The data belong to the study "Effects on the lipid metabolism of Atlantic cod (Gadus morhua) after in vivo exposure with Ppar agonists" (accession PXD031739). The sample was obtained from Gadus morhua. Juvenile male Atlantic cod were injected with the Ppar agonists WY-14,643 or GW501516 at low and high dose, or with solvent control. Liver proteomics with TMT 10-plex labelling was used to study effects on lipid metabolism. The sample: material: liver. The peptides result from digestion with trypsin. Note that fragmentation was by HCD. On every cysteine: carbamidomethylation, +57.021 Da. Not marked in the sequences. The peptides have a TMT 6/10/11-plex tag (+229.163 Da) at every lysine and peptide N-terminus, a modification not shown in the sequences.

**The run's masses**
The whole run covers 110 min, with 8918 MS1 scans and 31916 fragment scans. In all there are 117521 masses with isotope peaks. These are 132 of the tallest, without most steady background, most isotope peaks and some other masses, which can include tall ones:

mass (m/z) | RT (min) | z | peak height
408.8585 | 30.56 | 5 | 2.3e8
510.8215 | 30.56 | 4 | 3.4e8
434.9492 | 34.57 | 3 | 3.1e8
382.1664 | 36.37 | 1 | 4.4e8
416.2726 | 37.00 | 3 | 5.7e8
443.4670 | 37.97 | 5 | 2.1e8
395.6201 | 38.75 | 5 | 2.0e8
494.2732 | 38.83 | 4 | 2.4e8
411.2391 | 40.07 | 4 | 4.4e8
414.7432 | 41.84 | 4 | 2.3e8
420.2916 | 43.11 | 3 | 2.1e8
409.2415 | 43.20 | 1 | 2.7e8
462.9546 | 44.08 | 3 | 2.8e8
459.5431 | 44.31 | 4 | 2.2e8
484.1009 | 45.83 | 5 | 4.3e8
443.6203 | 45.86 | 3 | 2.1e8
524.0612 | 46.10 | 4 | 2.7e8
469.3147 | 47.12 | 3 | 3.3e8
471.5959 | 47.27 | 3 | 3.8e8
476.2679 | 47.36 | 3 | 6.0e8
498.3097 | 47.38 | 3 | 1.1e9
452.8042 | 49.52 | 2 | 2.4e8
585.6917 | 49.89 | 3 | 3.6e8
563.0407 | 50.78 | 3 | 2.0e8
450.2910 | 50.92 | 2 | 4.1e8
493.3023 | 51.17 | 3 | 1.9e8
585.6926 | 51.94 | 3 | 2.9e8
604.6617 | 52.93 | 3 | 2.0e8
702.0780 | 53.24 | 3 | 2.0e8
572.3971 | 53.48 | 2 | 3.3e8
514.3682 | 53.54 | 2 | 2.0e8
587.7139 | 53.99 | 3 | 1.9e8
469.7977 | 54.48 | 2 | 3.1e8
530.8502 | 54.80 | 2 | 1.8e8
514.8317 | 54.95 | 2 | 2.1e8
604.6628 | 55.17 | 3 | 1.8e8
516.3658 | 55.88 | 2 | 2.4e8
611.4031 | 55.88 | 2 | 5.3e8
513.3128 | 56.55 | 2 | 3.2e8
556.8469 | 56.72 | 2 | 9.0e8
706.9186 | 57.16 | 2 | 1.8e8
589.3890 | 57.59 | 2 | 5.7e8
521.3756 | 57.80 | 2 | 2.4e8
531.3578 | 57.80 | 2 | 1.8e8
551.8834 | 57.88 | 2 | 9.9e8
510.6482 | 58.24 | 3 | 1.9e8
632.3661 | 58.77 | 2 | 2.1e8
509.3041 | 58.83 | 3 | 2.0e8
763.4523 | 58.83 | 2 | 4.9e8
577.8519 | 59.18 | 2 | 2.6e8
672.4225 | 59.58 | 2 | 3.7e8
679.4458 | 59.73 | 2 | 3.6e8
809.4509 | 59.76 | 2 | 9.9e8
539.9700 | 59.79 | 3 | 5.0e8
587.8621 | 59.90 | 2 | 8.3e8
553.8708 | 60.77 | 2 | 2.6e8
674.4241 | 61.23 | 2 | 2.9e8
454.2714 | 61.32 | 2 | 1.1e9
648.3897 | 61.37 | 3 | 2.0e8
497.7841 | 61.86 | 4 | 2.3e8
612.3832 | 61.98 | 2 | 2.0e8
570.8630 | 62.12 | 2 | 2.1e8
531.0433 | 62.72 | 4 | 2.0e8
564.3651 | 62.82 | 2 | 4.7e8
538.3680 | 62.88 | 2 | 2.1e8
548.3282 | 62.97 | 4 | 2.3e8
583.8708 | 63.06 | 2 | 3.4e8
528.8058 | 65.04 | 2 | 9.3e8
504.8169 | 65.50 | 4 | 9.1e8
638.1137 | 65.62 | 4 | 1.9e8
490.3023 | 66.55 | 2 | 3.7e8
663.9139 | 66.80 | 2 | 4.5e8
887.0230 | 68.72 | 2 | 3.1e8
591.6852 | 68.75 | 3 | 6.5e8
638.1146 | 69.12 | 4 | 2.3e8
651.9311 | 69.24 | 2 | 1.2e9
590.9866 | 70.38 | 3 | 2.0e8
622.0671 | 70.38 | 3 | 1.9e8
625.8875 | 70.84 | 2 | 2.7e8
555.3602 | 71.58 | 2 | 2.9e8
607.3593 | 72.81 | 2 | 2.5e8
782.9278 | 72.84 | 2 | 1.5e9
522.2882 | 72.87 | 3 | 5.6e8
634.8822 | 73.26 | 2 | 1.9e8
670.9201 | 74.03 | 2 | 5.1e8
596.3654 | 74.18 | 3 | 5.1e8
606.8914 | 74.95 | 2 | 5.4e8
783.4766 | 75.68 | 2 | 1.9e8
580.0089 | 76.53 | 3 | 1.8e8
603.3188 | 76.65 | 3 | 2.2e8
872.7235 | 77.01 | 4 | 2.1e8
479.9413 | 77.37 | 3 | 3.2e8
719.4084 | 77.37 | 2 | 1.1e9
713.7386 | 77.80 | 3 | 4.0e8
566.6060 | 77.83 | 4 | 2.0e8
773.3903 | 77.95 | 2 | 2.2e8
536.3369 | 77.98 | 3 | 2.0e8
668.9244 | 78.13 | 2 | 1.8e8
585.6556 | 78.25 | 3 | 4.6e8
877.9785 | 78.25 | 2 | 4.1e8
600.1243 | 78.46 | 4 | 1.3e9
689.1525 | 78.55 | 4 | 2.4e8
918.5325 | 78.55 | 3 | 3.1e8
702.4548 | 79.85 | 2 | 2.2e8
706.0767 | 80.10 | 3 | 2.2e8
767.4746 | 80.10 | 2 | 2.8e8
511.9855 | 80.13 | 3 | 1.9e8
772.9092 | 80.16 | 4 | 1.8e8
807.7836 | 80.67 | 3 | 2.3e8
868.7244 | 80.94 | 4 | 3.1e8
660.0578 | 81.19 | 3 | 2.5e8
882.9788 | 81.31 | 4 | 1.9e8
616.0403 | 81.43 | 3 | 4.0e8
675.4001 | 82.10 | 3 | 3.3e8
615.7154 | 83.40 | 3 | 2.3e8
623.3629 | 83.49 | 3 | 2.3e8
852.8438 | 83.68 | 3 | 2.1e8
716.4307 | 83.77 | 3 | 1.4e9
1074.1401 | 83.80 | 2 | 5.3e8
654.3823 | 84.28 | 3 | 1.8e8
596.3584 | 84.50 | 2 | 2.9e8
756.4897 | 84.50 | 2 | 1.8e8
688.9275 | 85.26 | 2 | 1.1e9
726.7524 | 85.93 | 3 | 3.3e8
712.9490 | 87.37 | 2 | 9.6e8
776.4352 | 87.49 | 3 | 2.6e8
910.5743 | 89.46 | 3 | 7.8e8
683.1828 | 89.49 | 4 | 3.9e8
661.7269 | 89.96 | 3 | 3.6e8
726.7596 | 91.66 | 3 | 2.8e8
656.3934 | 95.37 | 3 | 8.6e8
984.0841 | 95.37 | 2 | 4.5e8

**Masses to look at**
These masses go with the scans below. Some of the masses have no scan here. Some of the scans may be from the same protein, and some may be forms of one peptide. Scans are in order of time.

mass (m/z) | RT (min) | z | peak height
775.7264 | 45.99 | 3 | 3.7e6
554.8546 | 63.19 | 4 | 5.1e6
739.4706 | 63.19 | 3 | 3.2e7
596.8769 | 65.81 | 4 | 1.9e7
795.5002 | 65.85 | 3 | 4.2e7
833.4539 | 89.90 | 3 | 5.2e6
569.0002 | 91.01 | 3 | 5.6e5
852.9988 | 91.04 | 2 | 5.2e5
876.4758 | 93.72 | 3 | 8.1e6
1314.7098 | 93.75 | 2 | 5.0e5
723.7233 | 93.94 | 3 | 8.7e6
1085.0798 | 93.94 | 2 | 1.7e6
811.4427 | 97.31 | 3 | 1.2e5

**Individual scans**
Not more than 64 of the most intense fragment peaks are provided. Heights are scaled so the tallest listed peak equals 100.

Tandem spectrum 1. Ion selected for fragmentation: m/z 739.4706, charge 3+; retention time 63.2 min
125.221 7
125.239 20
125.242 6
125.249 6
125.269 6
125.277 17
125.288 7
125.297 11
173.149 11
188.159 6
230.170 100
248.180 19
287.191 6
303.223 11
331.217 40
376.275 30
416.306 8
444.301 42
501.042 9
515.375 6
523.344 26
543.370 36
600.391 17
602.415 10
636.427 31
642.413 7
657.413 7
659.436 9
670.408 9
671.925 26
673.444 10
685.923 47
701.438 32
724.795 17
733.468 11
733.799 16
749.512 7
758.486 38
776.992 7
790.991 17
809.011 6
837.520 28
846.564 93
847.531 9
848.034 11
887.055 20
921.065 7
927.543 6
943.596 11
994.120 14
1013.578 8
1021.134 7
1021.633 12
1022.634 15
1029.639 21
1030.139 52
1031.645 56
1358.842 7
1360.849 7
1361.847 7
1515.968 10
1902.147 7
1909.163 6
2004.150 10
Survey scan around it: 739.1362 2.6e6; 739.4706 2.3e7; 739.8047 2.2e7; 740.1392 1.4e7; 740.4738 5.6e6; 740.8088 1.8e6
Marked peaks:
whole tag	230.170
a1	303.223
b1	331.217
y1	376.275
a2	416.306
b2	444.301
a3	515.375
y2	523.344
b3	543.370
b4	600.391
y6++	602.415
y3	636.427
y7++	659.436
internal-PTNK	670.408
a5	673.444
b9++	685.923
b5	701.438
precursor-H2O+++	733.468
precursor-NH3+++	733.799
y4	749.512
y9++	758.486
b11++	790.991
y10++	809.011
y11++	837.520
y5	846.564
b12++	847.531
b12++ isotope	848.034
y12++	887.055
b13++	921.065
y13++	943.596
b8	1013.578
y9	1515.968
Sequences that fit:
- TIVGTPTNKPILFK: 0.99

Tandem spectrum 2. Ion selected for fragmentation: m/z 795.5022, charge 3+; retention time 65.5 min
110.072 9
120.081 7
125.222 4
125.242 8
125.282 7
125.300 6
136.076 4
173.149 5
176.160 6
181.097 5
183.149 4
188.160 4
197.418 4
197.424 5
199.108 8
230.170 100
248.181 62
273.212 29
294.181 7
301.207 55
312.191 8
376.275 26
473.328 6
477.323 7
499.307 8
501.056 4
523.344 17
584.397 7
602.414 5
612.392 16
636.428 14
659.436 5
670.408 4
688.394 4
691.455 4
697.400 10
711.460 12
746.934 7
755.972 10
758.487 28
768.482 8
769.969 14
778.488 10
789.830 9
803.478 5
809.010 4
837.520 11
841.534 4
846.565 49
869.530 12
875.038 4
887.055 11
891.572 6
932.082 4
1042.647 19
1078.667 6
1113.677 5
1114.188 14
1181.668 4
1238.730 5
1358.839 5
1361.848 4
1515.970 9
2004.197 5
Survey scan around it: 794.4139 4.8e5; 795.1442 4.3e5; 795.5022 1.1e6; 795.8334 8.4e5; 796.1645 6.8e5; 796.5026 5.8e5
Relative to scan 1, this peptide measures about 168.09 Da heavier. Shared peaks include that scan's y5, y6++, y7++, y9, y9++, y10++, y11++ and y12++. Shifted by that mass: scan 1's b1 to 499.307 (b3 here), b2 to 612.392 (b4 here), b3 to 711.460 (b5 here), b4 to 768.482 (b6 here), b5 to 869.530 (b7 here).
Marked peaks:
F immonium	120.081
internal-PT-H2O	181.097
internal-PT	199.108
whole tag	230.170
a1	273.212
internal-PTI-H2O	294.181
b1	301.207
internal-PTI	312.191
y1	376.275
b3	499.307
y2	523.344
a4	584.397
y6++	602.414
b4	612.392
y3	636.428
y7++	659.436
internal-PTNK	670.408
b5	711.460
y9++	758.487
b6	768.482
b11++	769.969
precursor-NH3+++	789.830
y10++	809.010
y11++	837.520
a7	841.534
y5	846.565
b7	869.530
b13++	875.038
y12++	887.055
y15++	1042.647
b10	1181.668
y9	1515.970
Sequences that fit:
- APTIVGTPTNKPILFK: 0.99

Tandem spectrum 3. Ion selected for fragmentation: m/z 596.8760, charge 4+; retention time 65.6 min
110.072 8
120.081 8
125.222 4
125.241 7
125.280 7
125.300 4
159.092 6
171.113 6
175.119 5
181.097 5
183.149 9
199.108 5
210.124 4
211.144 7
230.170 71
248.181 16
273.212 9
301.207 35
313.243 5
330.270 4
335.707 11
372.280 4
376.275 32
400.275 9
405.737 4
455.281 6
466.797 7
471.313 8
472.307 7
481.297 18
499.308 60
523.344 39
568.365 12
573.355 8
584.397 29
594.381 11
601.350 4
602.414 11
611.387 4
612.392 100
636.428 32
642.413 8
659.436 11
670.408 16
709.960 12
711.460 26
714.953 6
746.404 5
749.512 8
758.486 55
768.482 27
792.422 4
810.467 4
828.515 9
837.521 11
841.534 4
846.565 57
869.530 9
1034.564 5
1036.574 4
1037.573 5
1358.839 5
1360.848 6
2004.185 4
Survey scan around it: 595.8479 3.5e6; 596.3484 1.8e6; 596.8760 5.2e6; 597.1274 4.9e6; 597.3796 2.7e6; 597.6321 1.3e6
Same neutral mass as scan 2, at another charge and at about the same time. Recurring here: that scan's y1, y2, y3, y5, y6++, y7++, y9++ and y11++.
Marked peaks:
F immonium	120.081
internal-PT-CO	171.113
internal-PT-H2O	181.097
internal-PI-CO	183.149
internal-PT	199.108
internal-PI	211.144
whole tag	230.170
a1	273.212
b1	301.207
y1	376.275
a3	471.313
internal-NK	472.307
b3-H2O	481.297
b3	499.308
y2	523.344
internal-TNK	573.355
a4	584.397
b4-H2O	594.381
y6++	602.414
b4	612.392
y3	636.428
y7++	659.436
internal-PTNK	670.408
y8++	709.960
b5	711.460
y4	749.512
y9++	758.486
b6	768.482
y11-H2O++	828.515
y11++	837.521
a7	841.534
y5	846.565
b7	869.530
Sequences that fit:
- APTIVGTPTNKPILFK: 0.99

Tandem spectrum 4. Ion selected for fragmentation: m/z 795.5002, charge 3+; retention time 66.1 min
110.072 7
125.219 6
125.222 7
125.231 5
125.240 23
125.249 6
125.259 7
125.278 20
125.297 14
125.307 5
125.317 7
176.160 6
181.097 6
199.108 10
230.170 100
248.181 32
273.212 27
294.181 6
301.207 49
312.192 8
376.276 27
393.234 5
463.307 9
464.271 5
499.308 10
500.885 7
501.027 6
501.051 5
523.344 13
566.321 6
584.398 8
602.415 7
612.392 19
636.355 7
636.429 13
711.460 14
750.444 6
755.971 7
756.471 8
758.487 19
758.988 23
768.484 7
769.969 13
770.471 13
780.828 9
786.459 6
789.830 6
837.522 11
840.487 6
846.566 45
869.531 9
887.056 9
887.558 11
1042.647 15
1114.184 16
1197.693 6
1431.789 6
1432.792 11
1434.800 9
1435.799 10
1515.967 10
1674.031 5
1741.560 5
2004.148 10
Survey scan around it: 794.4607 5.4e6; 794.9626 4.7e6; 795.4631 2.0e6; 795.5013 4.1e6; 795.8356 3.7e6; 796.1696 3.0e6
Same neutral mass as scan 3, in a different charge state and at about the same time. Shared peaks include scan 3's b7, y1, y2, y3, y5, y6++, y9++ and y11++.
Marked peaks:
whole tag	230.170
a1	273.212
internal-PTI-H2O	294.181
b1	301.207
internal-PTI	312.192
y1	376.276
b3	499.308
y2	523.344
a4	584.398
y6++	602.415
b4	612.392
y3	636.429
b5	711.460
y9++	758.487
y9++ isotope	758.988
b6	768.484
b11++	769.969
b11++ isotope	770.471
precursor-NH3+++	789.830
y11++	837.522
y5	846.566
b7	869.531
y12++	887.056
y12++ isotope	887.558
y15++	1042.647
y9	1515.967
y11	1674.031
Sequences that fit:
- APTIVGTPTNKPILFK: 0.99

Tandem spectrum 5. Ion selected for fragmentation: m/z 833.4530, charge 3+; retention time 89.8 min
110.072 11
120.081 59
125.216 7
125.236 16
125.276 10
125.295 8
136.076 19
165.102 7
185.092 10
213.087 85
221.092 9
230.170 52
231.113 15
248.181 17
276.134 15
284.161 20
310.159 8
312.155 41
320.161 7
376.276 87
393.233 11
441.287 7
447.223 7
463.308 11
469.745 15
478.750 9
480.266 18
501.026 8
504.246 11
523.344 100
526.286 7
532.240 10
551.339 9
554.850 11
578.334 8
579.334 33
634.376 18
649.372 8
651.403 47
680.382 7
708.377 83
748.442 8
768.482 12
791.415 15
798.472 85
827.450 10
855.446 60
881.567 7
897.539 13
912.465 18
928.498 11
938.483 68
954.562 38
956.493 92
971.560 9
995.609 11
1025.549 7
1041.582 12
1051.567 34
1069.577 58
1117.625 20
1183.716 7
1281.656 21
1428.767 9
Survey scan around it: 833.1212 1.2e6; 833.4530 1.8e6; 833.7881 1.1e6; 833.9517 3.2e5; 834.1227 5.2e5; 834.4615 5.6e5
Marked peaks:
F immonium	120.081
Y immonium	136.076
internal-PD-CO	185.092
internal-PD	213.087
internal-YG	221.092
whole tag	230.170
internal-FQ	276.134
internal-PDV	312.155
internal-VYG	320.161
y1	376.276
b1	393.233
b2	480.266
y2	523.344
internal-PDVYG	532.240
a3	551.339
b3	579.334
y3-NH3	634.376
y3	651.403
a4	680.382
b4	708.377
y4	798.472
precursor-NH3+++	827.450
b5	855.446
y5	897.539
a6	928.498
b6-H2O	938.483
y6	954.562
b6	956.493
a7	1041.582
b7-H2O	1051.567
b7	1069.577
y7	1117.625
b9	1281.656
y10	1428.767
Sequences that fit:
- YSVEFTLPDVYGVFQFK at M+1: 0.99

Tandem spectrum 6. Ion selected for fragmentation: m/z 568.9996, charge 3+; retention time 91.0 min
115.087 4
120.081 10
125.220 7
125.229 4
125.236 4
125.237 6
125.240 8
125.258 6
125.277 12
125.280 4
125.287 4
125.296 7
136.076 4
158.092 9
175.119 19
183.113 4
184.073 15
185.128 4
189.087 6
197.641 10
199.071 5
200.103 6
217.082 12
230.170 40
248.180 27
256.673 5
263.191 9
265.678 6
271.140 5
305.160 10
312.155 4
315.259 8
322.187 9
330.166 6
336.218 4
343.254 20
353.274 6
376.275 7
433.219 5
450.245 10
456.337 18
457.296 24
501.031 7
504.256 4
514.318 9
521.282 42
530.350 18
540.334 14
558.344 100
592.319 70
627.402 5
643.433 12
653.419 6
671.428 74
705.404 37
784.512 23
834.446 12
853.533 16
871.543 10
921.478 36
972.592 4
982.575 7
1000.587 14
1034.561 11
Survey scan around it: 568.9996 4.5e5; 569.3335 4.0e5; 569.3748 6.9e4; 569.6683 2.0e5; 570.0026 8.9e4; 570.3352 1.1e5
Marked peaks:
F immonium	120.081
y1-NH3	158.092
y1	175.119
internal-LA	185.128
internal-SE-CO	189.087
internal-SE-H2O	199.071
internal-AQ	200.103
internal-SE	217.082
whole tag	230.170
internal-AAQ	271.140
y2-NH3	305.160
internal-LSE-H2O	312.155
a1	315.259
y2	322.187
internal-LSE	330.166
b1	343.254
y3-NH3	433.219
y3	450.245
b2	457.296
y4-NH3	504.256
y4	521.282
a3	530.350
b3-H2O	540.334
b3	558.344
y5	592.319
a4	643.433
b4-H2O	653.419
b4	671.428
y6	705.404
b5	784.512
y7	834.446
b6-H2O	853.533
b6	871.543
y8	921.478
a7	972.592
b7-H2O	982.575
b7	1000.587
y9	1034.561
Sequences that fit:
- INTLLSELAAQFR: 0.99

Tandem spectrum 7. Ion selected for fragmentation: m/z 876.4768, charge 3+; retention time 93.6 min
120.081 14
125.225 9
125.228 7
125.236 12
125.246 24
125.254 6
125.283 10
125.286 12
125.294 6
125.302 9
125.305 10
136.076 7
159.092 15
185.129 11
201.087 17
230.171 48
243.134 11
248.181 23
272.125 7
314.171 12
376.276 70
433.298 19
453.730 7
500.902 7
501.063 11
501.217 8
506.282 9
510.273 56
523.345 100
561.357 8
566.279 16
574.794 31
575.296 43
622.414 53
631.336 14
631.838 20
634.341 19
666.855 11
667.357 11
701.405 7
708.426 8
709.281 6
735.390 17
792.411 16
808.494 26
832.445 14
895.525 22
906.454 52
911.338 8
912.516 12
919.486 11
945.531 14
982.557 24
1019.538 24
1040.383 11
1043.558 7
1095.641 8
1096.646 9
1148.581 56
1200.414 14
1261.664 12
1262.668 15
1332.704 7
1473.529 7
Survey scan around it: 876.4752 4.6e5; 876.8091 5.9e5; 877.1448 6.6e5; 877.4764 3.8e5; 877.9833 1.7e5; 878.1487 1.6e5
Marked peaks:
F immonium	120.081
W immonium	159.092
internal-LA	185.129
internal-AE	201.087
whole tag	230.171
internal-LE	243.134
internal-AEA	272.125
internal-ELA	314.171
y1	376.276
b2	506.282
y2	523.345
y3	622.414
b3	634.341
b4	735.390
b5	792.411
y4	808.494
y5	895.525
b6	906.454
y6	982.557
b7	1019.538
y7	1095.641
y7 isotope	1096.646
b8	1148.581
b9	1261.664
b9 isotope	1262.668
b10	1332.704
Sequences that fit:
- FEQTGNLELAEALSSWVFK: 0.99

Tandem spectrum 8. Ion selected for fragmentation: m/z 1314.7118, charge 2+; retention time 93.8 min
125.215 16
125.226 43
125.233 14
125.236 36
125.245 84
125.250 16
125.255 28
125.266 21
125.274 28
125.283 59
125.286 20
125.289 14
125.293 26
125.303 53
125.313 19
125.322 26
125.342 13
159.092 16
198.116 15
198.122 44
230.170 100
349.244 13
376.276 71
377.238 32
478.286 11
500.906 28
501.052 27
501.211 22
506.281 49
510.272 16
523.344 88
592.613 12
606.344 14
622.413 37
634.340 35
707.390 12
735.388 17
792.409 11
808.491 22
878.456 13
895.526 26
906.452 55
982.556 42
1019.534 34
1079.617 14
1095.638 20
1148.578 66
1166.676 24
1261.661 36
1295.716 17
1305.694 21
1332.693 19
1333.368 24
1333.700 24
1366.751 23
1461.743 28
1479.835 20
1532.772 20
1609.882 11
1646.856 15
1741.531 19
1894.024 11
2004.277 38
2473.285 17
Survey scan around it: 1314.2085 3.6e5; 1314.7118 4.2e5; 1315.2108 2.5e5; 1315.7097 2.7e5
Marked peaks:
W immonium	159.092
whole tag	230.170
a1	349.244
y1	376.276
b1	377.238
a2	478.286
b2	506.281
y2	523.344
a3	606.344
y3	622.413
b3	634.340
a4	707.390
b4	735.388
b5	792.409
y4	808.491
a6	878.456
y5	895.526
b6	906.452
y6	982.556
b7	1019.534
y7	1095.638
b8	1148.578
y8	1166.676
b9	1261.661
y9	1295.716
precursor-NH3++	1305.694
b10	1332.693
b10 isotope	1333.700
y10	1366.751
b11	1461.743
y11	1479.835
b12	1532.772
Sequences that fit:
- FEQTGNLELAEALSSWVFK at M+1: 0.99

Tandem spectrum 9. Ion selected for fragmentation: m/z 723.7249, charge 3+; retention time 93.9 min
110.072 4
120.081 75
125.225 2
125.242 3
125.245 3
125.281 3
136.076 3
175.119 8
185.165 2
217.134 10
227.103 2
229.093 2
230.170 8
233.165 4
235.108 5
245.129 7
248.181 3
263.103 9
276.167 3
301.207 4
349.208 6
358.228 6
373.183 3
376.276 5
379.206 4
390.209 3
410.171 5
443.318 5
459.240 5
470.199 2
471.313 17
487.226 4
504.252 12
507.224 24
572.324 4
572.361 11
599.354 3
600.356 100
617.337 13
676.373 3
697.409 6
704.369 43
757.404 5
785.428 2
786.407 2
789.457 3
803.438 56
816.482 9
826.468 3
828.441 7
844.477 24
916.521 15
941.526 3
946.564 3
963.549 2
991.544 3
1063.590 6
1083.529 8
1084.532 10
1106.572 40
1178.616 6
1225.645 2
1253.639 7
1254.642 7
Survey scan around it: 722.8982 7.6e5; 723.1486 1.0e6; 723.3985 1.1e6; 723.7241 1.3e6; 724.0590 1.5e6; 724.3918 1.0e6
Marked peaks:
F immonium	120.081
y1	175.119
internal-PF-CO	217.134
internal-EP	227.103
internal-NN	229.093
whole tag	230.170
internal-FD-CO	235.108
internal-PF	245.129
internal-FD	263.103
y2	276.167
b1	301.207
b2	358.228
y3-NH3	373.183
y3	390.209
internal-FFD	410.171
a3	443.318
b3	471.313
y4-NH3	487.226
y4	504.252
internal-PFFD	507.224
a4	572.361
b4	600.356
y5	617.337
b5	697.409
y6	704.369
y7-H2O	785.428
y7-NH3	786.407
y7	803.438
a6	816.482
b6-H2O	826.468
b6	844.477
y8	916.521
a7	963.549
b7	991.544
y9	1063.590
b8	1106.572
y10	1178.616
a9	1225.645
b9	1253.639
b9 isotope	1254.642
Sequences that fit:
- AGLEPFFDFIVSINNTR: 0.99

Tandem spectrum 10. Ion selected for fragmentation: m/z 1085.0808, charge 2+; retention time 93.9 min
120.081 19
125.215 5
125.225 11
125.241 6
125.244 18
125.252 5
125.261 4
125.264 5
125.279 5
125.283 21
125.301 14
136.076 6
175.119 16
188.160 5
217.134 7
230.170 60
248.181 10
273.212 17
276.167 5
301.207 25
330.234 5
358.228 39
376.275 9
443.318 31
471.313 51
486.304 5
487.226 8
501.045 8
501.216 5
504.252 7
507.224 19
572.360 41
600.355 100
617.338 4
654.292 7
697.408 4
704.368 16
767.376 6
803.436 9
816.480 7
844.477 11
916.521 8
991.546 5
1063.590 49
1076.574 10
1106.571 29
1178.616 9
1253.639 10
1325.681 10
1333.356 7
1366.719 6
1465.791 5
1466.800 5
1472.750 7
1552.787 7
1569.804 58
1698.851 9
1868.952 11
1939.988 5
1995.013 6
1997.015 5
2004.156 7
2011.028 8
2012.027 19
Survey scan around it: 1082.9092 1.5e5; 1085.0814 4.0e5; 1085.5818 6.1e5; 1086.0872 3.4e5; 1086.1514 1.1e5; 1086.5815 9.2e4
The same neutral mass as scan 9, in a different charge state and at about the same time. Shared peaks include that scan's y2, y4, y5, y6, y7, y8, y9 and y10.
Marked peaks:
F immonium	120.081
y1	175.119
whole tag	230.170
a1	273.212
y2	276.167
b1	301.207
a2	330.234
b2	358.228
a3	443.318
b3	471.313
y4-NH3	487.226
y4	504.252
internal-PFFD	507.224
a4	572.360
b4	600.355
y5	617.338
internal-PFFDF	654.292
b5	697.408
y6	704.368
internal-PFFDFI	767.376
y7	803.436
a6	816.480
b6	844.477
y8	916.521
b7	991.546
y9	1063.590
precursor-NH3++	1076.574
b8	1106.571
y10	1178.616
b9	1253.639
y11	1325.681
b10	1366.719
b11	1465.791
b11 isotope	1466.800
y12	1472.750
y13-NH3	1552.787
y13	1569.804
y14	1698.851
y16	1868.952
Sequences that fit:
- AGLEPFFDFIVSINNTR: 0.99

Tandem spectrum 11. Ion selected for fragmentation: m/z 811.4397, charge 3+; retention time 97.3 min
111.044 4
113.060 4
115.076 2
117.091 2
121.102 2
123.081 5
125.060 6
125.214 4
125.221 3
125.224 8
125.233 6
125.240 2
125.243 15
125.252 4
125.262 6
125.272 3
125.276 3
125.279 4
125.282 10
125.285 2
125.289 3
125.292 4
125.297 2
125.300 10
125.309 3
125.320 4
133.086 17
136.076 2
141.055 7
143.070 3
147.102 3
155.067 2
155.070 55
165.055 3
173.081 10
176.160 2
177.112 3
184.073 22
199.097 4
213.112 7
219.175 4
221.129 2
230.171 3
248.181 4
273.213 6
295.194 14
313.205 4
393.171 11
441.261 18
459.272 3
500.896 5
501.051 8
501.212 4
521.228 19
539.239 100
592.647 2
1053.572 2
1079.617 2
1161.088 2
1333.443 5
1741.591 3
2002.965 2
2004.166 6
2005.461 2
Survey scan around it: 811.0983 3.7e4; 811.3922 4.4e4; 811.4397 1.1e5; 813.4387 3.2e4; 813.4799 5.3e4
Marked peaks: -
Sequences that fit: unidentified

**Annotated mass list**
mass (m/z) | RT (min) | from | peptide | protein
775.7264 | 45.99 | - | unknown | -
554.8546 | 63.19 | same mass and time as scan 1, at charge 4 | TIVGTPTNKPILFK | ddost
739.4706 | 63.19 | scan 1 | TIVGTPTNKPILFK | ddost
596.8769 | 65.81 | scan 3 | APTIVGTPTNKPILFK | ddost
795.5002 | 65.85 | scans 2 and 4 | APTIVGTPTNKPILFK | ddost
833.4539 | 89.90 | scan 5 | YSVEFTLPDVYGVFQFK at M+1 | ddost
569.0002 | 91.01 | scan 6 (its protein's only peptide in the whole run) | INTLLSELAAQFR | E3 ubiquitin-protein ligase TRIM39-like (A0A8C5B924) (rests on one peptide)
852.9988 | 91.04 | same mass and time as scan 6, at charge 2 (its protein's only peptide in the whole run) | INTLLSELAAQFR | E3 ubiquitin-protein ligase TRIM39-like (A0A8C5B924) (rests on one peptide)
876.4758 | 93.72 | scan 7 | FEQTGNLELAEALSSWVFK | ddost
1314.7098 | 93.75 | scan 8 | FEQTGNLELAEALSSWVFK at M+1 | ddost
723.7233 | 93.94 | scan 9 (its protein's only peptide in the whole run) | AGLEPFFDFIVSINNTR | PDZ GRASP-type domain-containing protein (A0A8C4ZFY5) (rests on one peptide)
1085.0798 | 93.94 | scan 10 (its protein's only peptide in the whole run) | AGLEPFFDFIVSINNTR | PDZ GRASP-type domain-containing protein (A0A8C4ZFY5) (rests on one peptide)
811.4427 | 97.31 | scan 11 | unknown | -

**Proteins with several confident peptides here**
- Scans 1, 2, 3, 4, 5, 7 and 8: 4 peptides of Dolichyl-diphosphooligosaccharide--protein glycosyltransferase 48 kDa subunit (ddost, A0A8C5D0P9). These scans cover residues 192-207, 292-310 and 384-400 of its 465 residues.